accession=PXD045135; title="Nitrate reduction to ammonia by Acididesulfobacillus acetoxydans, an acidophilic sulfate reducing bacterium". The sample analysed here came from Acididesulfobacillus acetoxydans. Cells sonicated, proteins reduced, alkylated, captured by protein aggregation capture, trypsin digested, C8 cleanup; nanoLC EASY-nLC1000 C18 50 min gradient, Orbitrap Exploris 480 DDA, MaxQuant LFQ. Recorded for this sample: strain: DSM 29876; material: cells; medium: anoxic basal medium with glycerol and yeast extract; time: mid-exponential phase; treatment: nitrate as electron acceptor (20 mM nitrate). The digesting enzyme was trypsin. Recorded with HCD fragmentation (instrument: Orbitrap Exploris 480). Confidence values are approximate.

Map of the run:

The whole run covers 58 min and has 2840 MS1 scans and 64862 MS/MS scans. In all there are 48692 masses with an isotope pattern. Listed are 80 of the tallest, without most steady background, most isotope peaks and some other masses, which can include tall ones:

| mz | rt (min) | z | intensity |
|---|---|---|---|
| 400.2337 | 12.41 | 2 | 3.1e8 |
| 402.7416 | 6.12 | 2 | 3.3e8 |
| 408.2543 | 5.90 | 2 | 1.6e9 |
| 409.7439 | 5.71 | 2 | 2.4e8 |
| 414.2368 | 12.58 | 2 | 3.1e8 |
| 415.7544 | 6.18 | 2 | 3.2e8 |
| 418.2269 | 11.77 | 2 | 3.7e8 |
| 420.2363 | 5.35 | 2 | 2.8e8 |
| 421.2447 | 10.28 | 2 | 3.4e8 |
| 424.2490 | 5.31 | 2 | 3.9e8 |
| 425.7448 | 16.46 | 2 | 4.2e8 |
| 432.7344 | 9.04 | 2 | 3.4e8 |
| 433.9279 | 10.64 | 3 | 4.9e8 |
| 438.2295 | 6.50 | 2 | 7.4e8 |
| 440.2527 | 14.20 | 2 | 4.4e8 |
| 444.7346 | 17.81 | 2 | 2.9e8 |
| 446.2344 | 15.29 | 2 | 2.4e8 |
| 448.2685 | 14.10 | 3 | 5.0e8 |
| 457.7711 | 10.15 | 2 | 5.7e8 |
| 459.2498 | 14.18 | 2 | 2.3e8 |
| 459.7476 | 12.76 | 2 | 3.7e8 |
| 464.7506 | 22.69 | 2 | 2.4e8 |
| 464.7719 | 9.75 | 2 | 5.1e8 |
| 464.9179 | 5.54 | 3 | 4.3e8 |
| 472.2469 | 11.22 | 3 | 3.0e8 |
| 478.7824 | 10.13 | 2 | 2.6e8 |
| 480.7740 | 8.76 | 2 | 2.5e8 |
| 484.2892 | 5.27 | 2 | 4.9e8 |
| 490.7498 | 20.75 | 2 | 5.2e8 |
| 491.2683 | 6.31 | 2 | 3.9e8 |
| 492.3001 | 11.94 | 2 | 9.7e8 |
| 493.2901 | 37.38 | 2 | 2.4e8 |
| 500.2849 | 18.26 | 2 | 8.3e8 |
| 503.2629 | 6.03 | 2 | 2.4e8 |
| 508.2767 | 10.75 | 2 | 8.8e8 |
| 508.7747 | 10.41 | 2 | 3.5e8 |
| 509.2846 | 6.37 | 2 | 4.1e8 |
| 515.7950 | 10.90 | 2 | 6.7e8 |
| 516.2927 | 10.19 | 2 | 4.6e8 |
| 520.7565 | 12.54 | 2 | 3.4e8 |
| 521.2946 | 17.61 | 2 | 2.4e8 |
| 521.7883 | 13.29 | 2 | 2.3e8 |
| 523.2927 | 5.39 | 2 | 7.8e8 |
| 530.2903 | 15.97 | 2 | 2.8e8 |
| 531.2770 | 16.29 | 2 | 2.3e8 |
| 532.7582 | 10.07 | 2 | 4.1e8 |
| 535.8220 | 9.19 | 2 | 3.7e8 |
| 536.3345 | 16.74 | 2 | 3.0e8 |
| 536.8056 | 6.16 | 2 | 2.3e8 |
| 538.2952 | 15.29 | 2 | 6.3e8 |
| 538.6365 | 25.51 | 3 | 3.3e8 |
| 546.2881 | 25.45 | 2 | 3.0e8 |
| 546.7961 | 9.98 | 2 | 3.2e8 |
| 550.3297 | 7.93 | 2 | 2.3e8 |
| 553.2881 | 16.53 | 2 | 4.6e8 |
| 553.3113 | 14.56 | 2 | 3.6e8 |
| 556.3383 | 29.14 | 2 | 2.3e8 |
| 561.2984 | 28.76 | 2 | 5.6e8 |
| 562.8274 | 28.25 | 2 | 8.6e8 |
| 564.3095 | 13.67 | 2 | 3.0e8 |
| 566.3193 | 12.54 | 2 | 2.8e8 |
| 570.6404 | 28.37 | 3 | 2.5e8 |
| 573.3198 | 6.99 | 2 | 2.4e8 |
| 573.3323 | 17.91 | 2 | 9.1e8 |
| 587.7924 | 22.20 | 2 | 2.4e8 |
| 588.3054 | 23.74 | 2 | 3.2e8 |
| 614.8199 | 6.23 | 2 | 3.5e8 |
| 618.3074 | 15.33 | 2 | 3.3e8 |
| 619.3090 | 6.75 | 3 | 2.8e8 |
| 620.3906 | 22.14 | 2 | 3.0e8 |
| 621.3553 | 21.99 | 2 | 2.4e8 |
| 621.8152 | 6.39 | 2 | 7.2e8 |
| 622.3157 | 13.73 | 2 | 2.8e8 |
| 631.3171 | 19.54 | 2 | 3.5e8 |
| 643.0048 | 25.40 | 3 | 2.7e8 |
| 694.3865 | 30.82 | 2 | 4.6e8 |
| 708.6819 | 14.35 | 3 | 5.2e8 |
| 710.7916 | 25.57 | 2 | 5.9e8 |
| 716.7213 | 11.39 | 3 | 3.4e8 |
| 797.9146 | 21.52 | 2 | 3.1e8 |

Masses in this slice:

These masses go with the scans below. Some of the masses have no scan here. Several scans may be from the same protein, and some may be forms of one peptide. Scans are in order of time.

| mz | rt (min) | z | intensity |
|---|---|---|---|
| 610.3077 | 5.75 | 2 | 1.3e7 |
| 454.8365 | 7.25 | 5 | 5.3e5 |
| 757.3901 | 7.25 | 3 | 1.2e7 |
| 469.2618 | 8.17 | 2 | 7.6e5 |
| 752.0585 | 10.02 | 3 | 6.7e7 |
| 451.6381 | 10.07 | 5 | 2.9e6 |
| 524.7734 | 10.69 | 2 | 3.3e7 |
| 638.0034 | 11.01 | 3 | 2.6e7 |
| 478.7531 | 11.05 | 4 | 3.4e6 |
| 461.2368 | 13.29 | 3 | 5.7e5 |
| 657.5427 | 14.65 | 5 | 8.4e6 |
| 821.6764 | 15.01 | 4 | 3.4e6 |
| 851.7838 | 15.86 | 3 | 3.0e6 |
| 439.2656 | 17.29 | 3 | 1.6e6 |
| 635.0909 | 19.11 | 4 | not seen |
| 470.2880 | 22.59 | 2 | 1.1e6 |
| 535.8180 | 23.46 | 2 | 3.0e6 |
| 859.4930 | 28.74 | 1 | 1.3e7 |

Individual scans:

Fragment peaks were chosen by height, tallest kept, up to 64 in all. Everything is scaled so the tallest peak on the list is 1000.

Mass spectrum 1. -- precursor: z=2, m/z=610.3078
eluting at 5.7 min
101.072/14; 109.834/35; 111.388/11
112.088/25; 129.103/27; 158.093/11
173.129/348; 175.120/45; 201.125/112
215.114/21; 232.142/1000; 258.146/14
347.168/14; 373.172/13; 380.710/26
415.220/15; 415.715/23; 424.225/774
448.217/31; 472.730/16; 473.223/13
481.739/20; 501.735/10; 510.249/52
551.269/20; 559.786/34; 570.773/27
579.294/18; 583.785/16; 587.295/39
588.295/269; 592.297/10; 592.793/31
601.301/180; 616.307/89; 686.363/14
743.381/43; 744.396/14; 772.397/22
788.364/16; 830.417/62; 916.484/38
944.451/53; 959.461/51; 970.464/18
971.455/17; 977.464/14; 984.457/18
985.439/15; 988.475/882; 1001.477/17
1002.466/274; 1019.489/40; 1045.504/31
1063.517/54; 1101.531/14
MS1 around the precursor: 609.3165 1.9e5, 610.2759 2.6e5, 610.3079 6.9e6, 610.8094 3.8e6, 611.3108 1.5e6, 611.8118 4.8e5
Fragment assignments: immonium R-NH3 112.088; y1-NH3 158.093; a2 173.129; y1 175.120; b2 201.125; y2-NH3 215.114; y2 232.142; b3 258.146; y3 347.168; b4 373.172; y7++ 380.710; y8-H2O++ 415.220; y8-NH3++ 415.715; y8++ 424.225; y4 448.217; y9-H2O++ 472.730; y9-NH3++ 473.223; y9++ 481.739; y10-NH3++ 501.735; y10++ 510.249; y11-NH3++ 551.269; y11++ 559.786; y5-NH3 587.295; p-H2O++ 601.301; y6-NH3 686.363; y7-NH3 743.381; b8 772.397; y8-NH3 830.417; y9-H2O 944.451; b10-H2O 970.464; b10-NH3 971.455; b10 988.475; y10-H2O 1001.477; y10-NH3 1002.466; y10 1019.489; b11 1045.504; y11-NH3 1101.531
Likeliest peptide: TVGDSGVRTDGR
P(correct): 0.99

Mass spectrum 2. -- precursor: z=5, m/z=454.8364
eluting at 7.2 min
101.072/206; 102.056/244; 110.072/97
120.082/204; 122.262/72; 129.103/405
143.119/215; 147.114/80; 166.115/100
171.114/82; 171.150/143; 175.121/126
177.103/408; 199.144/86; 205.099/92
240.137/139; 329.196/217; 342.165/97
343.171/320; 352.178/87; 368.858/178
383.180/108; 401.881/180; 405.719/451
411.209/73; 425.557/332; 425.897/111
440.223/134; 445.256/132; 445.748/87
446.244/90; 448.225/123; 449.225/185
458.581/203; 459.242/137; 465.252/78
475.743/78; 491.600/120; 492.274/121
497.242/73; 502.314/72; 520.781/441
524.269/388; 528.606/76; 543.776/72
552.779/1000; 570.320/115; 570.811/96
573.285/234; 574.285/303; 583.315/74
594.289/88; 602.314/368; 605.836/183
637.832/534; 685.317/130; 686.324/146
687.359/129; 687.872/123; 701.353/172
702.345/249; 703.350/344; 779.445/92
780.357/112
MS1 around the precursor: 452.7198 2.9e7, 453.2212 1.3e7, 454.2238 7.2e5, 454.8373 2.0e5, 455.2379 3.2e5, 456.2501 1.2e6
Fragment assignments: immonium Q 101.072; a1 102.056; int VA-CO 143.119; int VA 171.114; int VV-CO 171.150; y1 175.121; int VV 199.144; b2-H2O 240.137; y3-H2O 343.171; y10+++ 368.858; y6++ 383.180; y11+++ 401.881; y12+++ 425.557; b8++ 449.225; y13+++ 458.581; b4-H2O 465.252; y8++ 475.743; y14+++ 491.600; y10-CH4SO++ 520.781; y9++ 524.269; y10-H2O++ 543.776; y10++ 552.779; b5-H2O 594.289; y11++ 602.314; y12-CH4SO++ 605.836; y12++ 637.832; y13++ 687.359; b7-H2O 780.357
Likeliest peptide: EKPQEGEVVAVGPGKM[Oxidation]EKGER
P(correct): 0.90

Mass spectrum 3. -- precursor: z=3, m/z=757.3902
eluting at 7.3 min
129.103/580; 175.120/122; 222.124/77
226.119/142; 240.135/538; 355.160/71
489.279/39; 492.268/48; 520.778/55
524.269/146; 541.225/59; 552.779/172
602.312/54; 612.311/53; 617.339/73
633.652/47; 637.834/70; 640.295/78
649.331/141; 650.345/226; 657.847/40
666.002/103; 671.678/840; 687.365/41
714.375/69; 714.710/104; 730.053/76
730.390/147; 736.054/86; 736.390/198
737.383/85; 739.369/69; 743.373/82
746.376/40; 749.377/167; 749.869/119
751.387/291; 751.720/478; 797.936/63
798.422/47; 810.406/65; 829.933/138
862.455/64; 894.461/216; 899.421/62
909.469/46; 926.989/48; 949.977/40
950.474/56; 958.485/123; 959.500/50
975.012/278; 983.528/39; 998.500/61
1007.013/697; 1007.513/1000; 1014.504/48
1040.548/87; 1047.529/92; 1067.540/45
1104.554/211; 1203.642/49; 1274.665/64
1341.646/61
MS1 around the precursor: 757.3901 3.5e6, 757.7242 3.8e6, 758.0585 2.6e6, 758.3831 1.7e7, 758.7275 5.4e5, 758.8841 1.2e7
Same neutral mass as scan 2, at another charge and at about the same time. Recurring here: that scan's y1, y9++, y10++, y11++, y12++ and y13++.
Fragment assignments: y1 175.120; int PQ 226.119; b2-H2O 240.135; int PQE 355.160; y4 489.279; y9-CH4SO++ 492.268; y10-CH4SO++ 520.778; y9++ 524.269; int PQEGE 541.225; y10++ 552.779; y11++ 602.312; y12++ 637.834; int PQEGEV 640.295; y19+++ 671.678; y13++ 687.365; y20+++ 714.375; y20+++ isotope 714.710; p-CH4SO+++ 736.054; p-CH4SO+++ isotope 736.390; p-H2O+++ 751.387; p-NH3+++ 751.720; y16-CH4SO++ 797.936; y16++ 829.933; y17-CH4SO++ 862.455; y17++ 894.461; y18-NH3++ 949.977; y8 950.474; y18++ 958.485; y19-CH4SO++ 975.012; y9-CH4SO 983.528; y19-NH3++ 998.500; y19++ 1007.013; y19++ isotope 1007.513; y10-CH4SO 1040.548; y9 1047.529; b10 1067.540; y10 1104.554; y12 1274.665
Likeliest peptide: EKPQEGEVVAVGPGKM[Oxidation]EKGER
P(correct): 0.98

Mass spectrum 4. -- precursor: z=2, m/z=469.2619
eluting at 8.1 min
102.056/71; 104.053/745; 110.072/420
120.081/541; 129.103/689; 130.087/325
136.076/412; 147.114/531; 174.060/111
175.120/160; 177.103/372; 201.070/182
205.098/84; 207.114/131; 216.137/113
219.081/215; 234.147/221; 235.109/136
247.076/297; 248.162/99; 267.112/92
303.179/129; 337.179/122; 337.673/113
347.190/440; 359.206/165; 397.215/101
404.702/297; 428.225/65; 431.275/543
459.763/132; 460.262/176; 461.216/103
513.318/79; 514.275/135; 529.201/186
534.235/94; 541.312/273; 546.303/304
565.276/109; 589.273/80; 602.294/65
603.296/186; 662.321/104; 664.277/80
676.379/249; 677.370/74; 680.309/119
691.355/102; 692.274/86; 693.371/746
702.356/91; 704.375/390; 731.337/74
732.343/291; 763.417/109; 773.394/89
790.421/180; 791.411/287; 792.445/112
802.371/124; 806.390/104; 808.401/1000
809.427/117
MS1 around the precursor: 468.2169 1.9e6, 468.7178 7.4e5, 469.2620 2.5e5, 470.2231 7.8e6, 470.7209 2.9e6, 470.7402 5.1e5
Fragment assignments: y1-H2O 129.103; y1-NH3 130.087; immonium Y 136.076; y1 147.114; y2-H2O 216.137; y2 234.147; y3 397.215; b4 428.225; p-H2O++ 460.262; a5 513.318; b5 541.312; a6 676.379; b6 704.375; a7 763.417; b7-H2O 773.394; b7 791.411
Likeliest peptide: GDRVIYSK
P(correct): 0.95

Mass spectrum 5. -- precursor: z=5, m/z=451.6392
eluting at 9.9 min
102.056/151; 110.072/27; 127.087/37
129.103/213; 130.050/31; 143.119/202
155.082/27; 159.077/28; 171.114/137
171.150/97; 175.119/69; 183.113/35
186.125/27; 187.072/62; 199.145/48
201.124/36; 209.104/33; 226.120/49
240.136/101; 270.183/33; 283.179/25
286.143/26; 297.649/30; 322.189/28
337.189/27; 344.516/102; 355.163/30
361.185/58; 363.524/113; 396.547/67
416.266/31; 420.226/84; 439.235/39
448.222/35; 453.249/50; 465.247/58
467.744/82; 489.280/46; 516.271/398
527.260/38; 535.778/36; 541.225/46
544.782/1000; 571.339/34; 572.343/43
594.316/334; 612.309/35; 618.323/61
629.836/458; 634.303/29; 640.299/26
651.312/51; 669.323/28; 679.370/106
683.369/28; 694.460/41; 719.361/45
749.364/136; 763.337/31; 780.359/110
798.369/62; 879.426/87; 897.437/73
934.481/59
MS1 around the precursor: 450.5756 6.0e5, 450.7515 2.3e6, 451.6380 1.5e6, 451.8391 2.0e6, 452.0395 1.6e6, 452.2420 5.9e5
Relative to scan 2, the neutral mass is about 15.99 Da lighter. The peaks in common include scan 2's y1. Moved by the same mass, divided by the ion's charge: scan 2's y8++ to 467.744, y9++ to 516.271, y10++ to 544.782, y10+++ to 363.524, y11++ to 594.316.
Fragment assignments: a1 102.056; int GP-CO 127.087; int VA-CO 143.119; int GP 155.082; int EG-CO 159.077; int VA 171.114; int VV-CO 171.150; y1 175.119; int GK 186.125; int EG 187.072; int VV 199.145; int PQ 226.120; b2-H2O 240.136; int VVA 270.183; int PGK 283.179; int GEV 286.143; b5-H2O++ 297.649; b3-H2O 337.189; y9+++ 344.516; int PQE 355.163; y3 361.185; y10+++ 363.524; y11+++ 396.547; y12+++ 420.226; y7++ 439.235; y13+++ 453.249; b4-H2O 465.247; y8++ 467.744; y4 489.280; y9++ 516.271; y10-H2O++ 535.778; int PQEGE 541.225; y10++ 544.782; y11++ 594.316; y5 618.323; y12++ 629.836; int PQEGEV 640.299; b6-H2O 651.312; b6 669.323; y13++ 679.370; y6 749.364; b7-H2O 780.359; b7 798.369; b8-H2O 879.426; b8 897.437; y8 934.481
Likeliest peptide: EKPQEGEVVAVGPGKMEKGER
P(correct): 0.99

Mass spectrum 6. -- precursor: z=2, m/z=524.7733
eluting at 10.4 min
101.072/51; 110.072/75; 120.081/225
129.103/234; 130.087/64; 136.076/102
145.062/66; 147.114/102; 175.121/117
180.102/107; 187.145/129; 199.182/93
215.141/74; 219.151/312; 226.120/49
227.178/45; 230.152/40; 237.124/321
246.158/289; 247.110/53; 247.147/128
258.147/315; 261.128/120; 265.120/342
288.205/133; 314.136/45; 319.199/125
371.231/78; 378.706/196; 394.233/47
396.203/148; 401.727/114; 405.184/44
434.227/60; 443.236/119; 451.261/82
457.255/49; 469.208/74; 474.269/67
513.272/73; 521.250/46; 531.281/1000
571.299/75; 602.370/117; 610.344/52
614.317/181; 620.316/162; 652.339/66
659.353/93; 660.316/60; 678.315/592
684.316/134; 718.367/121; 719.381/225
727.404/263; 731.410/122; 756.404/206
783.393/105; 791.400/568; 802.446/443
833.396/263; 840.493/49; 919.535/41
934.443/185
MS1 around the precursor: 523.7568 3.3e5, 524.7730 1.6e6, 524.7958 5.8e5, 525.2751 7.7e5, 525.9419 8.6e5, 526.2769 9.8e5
Fragment assignments: y1-H2O 129.103; y1-NH3 130.087; b2 145.062; y1 147.114; a3 230.152; b3 258.147; int PDT 314.136; y3 319.199; b4 371.231; y7++ 396.203; y4 434.227; y5-H2O 513.272; y5 531.281; y6-CH4SO 614.317; y6 678.315; y7-CH4SO 727.404; y7 791.400; y8-CH4SO 840.493
Likeliest peptide: SGIIM[Oxidation]PDTAK
P(correct): 0.99
Further peaks fit a co-eluting peptide: ITDFQGNPR [z=2] - y1 175.121; b2 215.141; y4 443.236; y5 571.299; y6 718.367; y7 833.396; y8 934.443

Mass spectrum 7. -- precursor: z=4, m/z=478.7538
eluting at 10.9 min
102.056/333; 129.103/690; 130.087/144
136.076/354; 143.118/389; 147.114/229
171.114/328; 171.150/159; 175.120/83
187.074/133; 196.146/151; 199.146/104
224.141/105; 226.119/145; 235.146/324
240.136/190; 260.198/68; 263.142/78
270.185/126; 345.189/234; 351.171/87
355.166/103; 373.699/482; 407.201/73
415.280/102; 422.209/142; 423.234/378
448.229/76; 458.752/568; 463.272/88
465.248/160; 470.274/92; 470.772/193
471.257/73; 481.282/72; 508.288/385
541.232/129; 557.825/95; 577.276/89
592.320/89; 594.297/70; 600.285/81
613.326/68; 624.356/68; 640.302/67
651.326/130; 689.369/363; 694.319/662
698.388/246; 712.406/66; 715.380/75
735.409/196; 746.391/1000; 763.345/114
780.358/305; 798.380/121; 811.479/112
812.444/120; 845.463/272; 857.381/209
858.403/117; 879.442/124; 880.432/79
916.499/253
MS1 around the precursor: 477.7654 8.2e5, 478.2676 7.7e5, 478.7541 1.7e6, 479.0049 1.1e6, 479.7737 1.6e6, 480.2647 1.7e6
Relative to scan 5, this peptide measures about 342.17 Da lighter. Shifted by that mass, divided by the ion's charge: scan 5's y6 to 407.201 (y3 here), y8 to 592.320 (y5 here), y9++ to 345.189 (y6++ here), y10++ to 373.699 (y7++ here), y11++ to 423.234 (y8++ here).
Fragment assignments: a1 102.056; y1-H2O 129.103; y1-NH3 130.087; int VA-CO 143.118; y1 147.114; int VA 171.114; int VV-CO 171.150; int EG 187.074; int VV 199.146; int PQ 226.119; b2-H2O 240.136; int VVA 270.185; y6++ 345.189; int PQE 355.166; y7++ 373.699; y3 407.201; y8++ 423.234; y9++ 458.752; b4-H2O 465.248; y10++ 508.288; int PQEGE 541.232; y11++ 557.825; y5 592.320; b5-H2O 594.297; int PQEGEV 640.302; y6 689.369; y14++ 715.380; y7 746.391; b7-H2O 780.358; y8 845.463; y9 916.499
Likeliest peptide: EKPQEGEVVAVGPGKMEK
P(correct): 0.99

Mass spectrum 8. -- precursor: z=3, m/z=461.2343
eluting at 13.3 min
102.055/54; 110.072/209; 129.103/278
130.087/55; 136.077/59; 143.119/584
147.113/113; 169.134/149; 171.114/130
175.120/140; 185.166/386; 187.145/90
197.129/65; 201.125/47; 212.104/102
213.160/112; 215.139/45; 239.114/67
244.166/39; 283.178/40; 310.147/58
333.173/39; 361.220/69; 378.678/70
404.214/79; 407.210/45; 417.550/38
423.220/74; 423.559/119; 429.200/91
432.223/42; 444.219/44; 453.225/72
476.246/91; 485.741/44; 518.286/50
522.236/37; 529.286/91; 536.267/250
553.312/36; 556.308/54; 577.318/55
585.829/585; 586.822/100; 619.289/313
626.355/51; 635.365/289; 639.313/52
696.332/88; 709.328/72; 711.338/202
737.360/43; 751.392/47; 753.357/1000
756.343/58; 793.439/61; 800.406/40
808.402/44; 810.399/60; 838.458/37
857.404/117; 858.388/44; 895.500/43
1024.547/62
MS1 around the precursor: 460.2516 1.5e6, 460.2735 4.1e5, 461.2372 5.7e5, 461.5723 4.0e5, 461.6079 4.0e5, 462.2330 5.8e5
Fragment assignments: immonium H 110.072; y1 175.120; b3 212.104; y5++ 310.147; y6++ 378.678; y3 407.210; y11+++ 423.220; y7++ 429.200; y8++ 485.741; y4 522.236; y9++ 536.267; y5 619.289; b7 626.355; y6 756.343; y7 857.404
Likeliest peptide: GGPVTITHPDMTR
P(correct): 0.90
Further peaks fit a co-eluting peptide: GIGGYDVSR [z=2] - b2 171.114; y3 361.220; y4 476.246; y5 639.313; y6 696.332; y7 753.357

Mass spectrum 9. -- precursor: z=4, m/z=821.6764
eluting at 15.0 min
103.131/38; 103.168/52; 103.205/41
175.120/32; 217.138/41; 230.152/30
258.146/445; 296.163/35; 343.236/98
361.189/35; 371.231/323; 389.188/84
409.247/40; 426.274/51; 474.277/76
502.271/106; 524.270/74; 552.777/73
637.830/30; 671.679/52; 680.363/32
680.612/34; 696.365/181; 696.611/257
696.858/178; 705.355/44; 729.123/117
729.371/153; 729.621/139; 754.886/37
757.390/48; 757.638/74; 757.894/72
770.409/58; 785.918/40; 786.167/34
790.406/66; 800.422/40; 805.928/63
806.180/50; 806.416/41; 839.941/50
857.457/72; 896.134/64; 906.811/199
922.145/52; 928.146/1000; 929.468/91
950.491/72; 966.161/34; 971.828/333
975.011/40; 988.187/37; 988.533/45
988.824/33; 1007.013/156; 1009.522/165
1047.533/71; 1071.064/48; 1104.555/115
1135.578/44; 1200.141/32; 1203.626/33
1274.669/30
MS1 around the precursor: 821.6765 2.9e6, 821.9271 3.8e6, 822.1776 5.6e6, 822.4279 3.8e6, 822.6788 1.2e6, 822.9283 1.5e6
Compared with scan 3, this peptide measures about 1013.53 Da heavier. Shared peaks include that scan's y9, y9++, y10, y10++, y12, y12++, y19++ and y19+++.
Fragment assignments: y1 175.120; a3 230.152; b3 258.146; a4 343.236; y3 361.189; b4 371.231; a5 474.277; b5 502.271; y9++ 524.270; y10++ 552.777; y12++ 637.830; y19+++ 671.679; y21+++ 757.390; y24+++ 857.457; y26+++ 928.146; y8 950.491; y27+++ 971.828; y19-CH4SO++ 975.011; y19++ 1007.013; y28+++ 1009.522; y9 1047.533; y20++ 1071.064; y10 1104.555; y21++ 1135.578; y11 1203.626; y12 1274.669
Likeliest peptide: SGIIMPDTAKEKPQEGEVVAVGPGKM[Oxidation]EKGER
P(correct): 0.90

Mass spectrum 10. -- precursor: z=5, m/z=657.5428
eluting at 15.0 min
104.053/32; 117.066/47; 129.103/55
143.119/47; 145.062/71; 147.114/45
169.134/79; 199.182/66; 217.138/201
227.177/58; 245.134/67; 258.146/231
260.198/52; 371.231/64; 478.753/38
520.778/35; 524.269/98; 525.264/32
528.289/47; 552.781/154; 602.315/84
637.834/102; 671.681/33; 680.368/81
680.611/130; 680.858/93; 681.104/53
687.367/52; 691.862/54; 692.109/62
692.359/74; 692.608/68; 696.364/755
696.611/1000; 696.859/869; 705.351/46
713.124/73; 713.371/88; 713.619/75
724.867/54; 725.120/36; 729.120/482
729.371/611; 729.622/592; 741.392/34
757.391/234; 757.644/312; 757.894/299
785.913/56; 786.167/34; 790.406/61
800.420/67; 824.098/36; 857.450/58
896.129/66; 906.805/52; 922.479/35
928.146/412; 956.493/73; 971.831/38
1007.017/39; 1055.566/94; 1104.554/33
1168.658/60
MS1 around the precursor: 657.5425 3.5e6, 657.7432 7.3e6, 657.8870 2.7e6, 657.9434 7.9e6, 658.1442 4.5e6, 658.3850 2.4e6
The same neutral mass as scan 9, in a different charge state and at about the same time. Recurring here: that scan's y10++, y12++, y19++, y19+++, y21+++, y24+++, y26+++ and y27+++.
Fragment assignments: immonium M 104.053; a2 117.066; b2 145.062; b3 258.146; b4 371.231; y10-CH4SO++ 520.778; y9++ 524.269; y10++ 552.781; y11++ 602.315; y12++ 637.834; y19+++ 671.681; y13++ 687.367; y21+++ 757.391; y24+++ 857.450; y26+++ 928.146; y27+++ 971.831; y19++ 1007.017; y10 1104.554
Likeliest peptide: SGIIMPDTAKEKPQEGEVVAVGPGKM[Oxidation]EKGER
P(correct): 0.90

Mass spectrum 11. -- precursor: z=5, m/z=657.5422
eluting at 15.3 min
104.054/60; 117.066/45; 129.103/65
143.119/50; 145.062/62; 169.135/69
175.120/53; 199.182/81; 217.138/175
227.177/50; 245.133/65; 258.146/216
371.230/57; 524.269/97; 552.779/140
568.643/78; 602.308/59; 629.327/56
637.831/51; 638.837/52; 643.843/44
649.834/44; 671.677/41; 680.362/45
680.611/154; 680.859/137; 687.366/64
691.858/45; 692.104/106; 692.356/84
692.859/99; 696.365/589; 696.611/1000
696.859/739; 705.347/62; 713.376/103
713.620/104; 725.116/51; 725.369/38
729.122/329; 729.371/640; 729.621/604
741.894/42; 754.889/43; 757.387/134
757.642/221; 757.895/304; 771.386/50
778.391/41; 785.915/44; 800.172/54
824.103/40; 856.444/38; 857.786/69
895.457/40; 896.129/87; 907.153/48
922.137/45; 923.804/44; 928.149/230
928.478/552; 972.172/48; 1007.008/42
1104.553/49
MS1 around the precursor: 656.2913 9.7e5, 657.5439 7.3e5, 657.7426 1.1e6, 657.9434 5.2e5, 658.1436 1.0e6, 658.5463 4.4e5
The same neutral mass as scan 9, in a different charge state and at about the same time. Recurring here: that scan's y9++, y10, y10++, y12++, y19++, y19+++, y21+++ and y26+++.
Fragment assignments: immonium M 104.054; a2 117.066; b2 145.062; y1 175.120; b3 258.146; b4 371.230; y9++ 524.269; y10++ 552.779; y11++ 602.308; y12-NH3++ 629.327; y12++ 637.831; y19+++ 671.677; y13++ 687.366; y21+++ 757.387; y26+++ 928.149; y26+++ isotope 928.478; y19++ 1007.008; y10 1104.553
Likeliest peptide: SGIIMPDTAKEKPQEGEVVAVGPGKM[Oxidation]EKGER
P(correct): 0.90

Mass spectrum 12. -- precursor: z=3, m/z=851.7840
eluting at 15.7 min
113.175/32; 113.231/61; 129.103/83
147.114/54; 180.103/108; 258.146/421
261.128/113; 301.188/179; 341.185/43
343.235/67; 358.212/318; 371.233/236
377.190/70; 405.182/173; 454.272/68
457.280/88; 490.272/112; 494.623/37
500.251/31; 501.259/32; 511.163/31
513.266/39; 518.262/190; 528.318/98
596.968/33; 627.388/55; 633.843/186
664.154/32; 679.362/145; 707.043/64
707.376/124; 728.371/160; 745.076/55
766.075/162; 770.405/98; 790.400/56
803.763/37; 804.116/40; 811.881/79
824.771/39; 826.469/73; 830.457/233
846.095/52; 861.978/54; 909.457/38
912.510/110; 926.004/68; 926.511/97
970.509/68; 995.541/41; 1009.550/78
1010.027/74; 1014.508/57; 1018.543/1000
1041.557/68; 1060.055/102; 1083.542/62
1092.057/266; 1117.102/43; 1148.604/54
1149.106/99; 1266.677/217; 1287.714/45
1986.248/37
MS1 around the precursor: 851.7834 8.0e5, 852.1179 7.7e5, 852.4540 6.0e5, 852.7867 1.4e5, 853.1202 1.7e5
Compared with scan 9, this peptide measures about 730.35 Da lighter. Recurring here: that scan's b3 and b4. Shifted by that mass, divided by the ion's charge: scan 9's y28+++ to 766.075 (y22+++ here).
Fragment assignments: y1-H2O 129.103; y1 147.114; b3 258.146; int IM[Oxidation] 261.128; y3 301.188; y4-NH3 341.185; a4 343.235; y4 358.212; b4 371.233; b5-CH4SO 454.272; y5 457.280; a5 490.272; b5-H2O 500.251; b5 518.262; y6 528.318; y7 627.388; y13++ 633.843; y22+++ 766.075; y23+++ 803.763; y16++ 826.469; p-CH4SO+++ 830.457; y17++ 861.978; y10 912.510; y20-H2O++ 1009.550; y20-NH3++ 1010.027; y20++ 1018.543; y11 1041.557; y21-CH4SO++ 1060.055; y21-NH3++ 1083.542; y21++ 1092.057; y22++ 1148.604; y22++ isotope 1149.106; y13 1266.677
Likeliest peptide: SGIIM[Oxidation]PDTAKEKPQEGEVVAVGPGK
P(correct): 0.99

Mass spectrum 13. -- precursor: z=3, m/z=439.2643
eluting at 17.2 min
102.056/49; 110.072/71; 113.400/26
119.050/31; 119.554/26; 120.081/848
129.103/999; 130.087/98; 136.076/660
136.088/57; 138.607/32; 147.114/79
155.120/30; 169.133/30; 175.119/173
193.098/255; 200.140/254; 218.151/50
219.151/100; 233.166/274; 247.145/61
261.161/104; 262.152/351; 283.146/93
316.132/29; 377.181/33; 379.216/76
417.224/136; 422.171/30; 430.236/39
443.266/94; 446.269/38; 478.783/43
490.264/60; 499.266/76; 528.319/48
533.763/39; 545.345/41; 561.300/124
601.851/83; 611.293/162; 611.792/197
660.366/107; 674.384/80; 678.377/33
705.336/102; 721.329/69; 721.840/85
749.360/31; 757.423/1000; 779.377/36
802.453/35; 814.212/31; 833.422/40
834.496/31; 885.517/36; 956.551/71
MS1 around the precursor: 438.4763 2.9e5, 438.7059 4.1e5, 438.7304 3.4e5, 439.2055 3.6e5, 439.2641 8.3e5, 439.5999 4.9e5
Fragment assignments: immonium F 120.081; y1 175.119; int AK 200.140; int FV-CO 219.151; a2 233.166; int FV 247.145; b2 261.161; y2 262.152; y3 377.181; y7++ 379.216; y8++ 443.266; y9++ 478.783; y4 490.264; y10++ 528.319; y5 561.300; y11++ 601.851; y6 660.366; y7 757.423; y8 885.517; y9 956.551
Likeliest peptide: IFVAKPVAIDSR
P(correct): 0.99

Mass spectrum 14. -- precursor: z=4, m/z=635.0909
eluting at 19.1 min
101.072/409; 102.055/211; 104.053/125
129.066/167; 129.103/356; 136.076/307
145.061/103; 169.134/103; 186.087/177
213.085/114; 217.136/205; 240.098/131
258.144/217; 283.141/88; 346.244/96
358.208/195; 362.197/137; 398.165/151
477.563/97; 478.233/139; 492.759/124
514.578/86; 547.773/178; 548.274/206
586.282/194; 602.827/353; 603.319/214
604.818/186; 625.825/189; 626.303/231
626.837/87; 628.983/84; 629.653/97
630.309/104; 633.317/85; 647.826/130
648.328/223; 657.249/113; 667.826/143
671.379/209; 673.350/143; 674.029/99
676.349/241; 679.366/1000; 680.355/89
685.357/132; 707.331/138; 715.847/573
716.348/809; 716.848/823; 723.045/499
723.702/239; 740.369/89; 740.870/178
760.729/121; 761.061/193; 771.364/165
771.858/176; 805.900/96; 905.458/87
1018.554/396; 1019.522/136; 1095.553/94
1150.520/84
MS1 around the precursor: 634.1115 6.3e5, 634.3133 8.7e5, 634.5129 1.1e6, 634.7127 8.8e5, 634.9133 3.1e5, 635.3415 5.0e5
Against scan 12, the neutral mass is about 16.00 Da lighter. The peaks in common include scan 12's b3, y4 and y20++. Moved by the same mass, divided by the ion's charge: that scan's y22+++ to 760.729.
Fragment assignments: immonium Q 101.072; immonium E 102.055; immonium M 104.053; y1-H2O 129.103; b2 145.061; b3 258.144; y4 358.208; b13-NH3++ 676.349; y20+++ 679.366; y21+++ 723.045; b14-NH3++ 740.369; y22+++ 760.729; y22+++ isotope 761.061; y20++ 1018.554
Likeliest peptide: SGIIMPDTAKEKPQEGEVVAVGPGK
P(correct): 0.60
Other possibilities: anything else, probability 0.40

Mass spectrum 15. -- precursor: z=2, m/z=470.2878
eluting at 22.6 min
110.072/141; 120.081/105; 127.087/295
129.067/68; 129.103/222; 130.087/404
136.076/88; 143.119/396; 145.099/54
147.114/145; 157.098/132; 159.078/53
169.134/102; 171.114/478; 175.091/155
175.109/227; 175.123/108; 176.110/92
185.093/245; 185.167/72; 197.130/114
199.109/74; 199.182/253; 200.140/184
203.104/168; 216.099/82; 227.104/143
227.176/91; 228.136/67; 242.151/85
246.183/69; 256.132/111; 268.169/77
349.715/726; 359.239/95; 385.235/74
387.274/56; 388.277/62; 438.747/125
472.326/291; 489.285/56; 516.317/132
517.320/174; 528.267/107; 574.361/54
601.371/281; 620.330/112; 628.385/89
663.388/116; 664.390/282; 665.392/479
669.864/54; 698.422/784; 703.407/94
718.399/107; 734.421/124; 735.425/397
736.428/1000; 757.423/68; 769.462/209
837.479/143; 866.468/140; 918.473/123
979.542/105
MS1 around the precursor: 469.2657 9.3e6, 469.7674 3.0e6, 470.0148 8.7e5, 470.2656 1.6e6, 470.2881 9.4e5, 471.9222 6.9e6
Fragment assignments: a2 143.119; b2 171.114; y1 175.123; b3 242.151; y6++ 349.715; y3 359.239; y7++ 385.235; y4 472.326; y5 601.371; y6 698.422; y7 769.462
Likeliest peptide: GLAPEILAR
P(correct): 0.99
Further peaks fit a co-eluting peptide: TTAFELVR [z=2] - b2 203.104; y3 387.274; y4 516.317; y5 663.388; y6 734.421

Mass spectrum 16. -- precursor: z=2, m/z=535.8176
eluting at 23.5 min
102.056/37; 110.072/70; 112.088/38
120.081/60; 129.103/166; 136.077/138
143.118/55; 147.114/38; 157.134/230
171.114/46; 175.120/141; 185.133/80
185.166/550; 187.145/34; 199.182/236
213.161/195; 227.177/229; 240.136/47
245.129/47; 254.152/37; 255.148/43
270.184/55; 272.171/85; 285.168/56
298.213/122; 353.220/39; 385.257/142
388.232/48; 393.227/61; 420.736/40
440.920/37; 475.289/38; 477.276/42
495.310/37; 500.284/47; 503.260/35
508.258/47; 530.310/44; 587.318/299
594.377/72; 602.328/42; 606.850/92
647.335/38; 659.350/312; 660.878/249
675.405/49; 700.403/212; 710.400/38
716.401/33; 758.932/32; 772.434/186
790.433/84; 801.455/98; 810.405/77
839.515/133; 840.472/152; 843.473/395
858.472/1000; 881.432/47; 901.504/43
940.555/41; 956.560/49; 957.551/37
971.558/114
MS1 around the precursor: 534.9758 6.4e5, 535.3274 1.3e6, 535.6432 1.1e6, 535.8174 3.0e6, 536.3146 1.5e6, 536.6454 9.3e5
Fragment assignments: immonium R-NH3 112.088; int LG-CO 143.118; int LG 171.114; y1 175.120; a2 185.166; b2 213.161; y2-NH3 255.148; b3 270.184; y2 272.171; b4-H2O 353.220; y3 385.257; y8-H2O++ 420.736; y9-H2O++ 477.276; y4 500.284; y5 587.318; y6 700.403; y7 801.455; y8 858.472; y9 971.558
Likeliest peptide: VLGTLSDIPR
P(correct): 0.99

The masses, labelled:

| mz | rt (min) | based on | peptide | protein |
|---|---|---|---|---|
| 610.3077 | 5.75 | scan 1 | TVGDSGVRTDGR | UPF0251 protein DEACI_1024 (A0A8S0WWQ1) |
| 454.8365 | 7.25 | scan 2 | EKPQEGEVVAVGPGKM[Oxidation]EKGER | groES |
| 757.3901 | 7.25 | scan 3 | EKPQEGEVVAVGPGKM[Oxidation]EKGER | groES |
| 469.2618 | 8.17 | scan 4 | GDRVIYSK | groES |
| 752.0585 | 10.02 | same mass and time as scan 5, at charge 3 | EKPQEGEVVAVGPGKMEKGER | groES |
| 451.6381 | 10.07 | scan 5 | EKPQEGEVVAVGPGKMEKGER | groES |
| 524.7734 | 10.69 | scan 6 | SGIIM[Oxidation]PDTAK | groES |
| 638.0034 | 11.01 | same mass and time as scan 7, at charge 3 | EKPQEGEVVAVGPGKMEK | groES |
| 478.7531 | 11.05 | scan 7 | EKPQEGEVVAVGPGKMEK | groES |
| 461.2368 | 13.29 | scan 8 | GGPVTITHPDMTR | Capsular polysaccharide biosynthesis protein CapD (A0A8S0Y0H7) |
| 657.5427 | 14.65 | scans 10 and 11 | SGIIMPDTAKEKPQEGEVVAVGPGKM[Oxidation]EKGER | groES |
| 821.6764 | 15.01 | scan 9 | SGIIMPDTAKEKPQEGEVVAVGPGKM[Oxidation]EKGER | groES |
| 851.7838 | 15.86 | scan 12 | SGIIM[Oxidation]PDTAKEKPQEGEVVAVGPGK | groES |
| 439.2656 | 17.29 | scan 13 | IFVAKPVAIDSR | Capsular polysaccharide biosynthesis protein CapD (A0A8S0Y0H7) |
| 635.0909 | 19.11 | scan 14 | SGIIMPDTAKEKPQEGEVVAVGPGK (uncertain) | groES, if the peptide is right |
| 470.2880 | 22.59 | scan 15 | GLAPEILAR | Putative tRNA (cytidine(34)-2'-O)-methyltransferase (A0A8S0X005) |
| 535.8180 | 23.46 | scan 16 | VLGTLSDIPR | Capsular polysaccharide biosynthesis protein CapD (A0A8S0Y0H7) |
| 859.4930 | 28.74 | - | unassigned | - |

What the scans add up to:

- Scans 2, 3, 4, 5, 6, 7, 9, 10, 11 and 12: 6 peptides of Co-chaperonin GroES (groES, A0A8S0XB40). These scans cover residues 23-53 and 61-68 of its 94 residues. Scan 14 may belong here too.
- Scans 8, 13 and 16: 3 peptides of Capsular polysaccharide biosynthesis protein CapD (DEACI_2081, A0A8S0Y0H7). These scans cover residues 189-198, 464-476 and 562-573 of its 618 residues.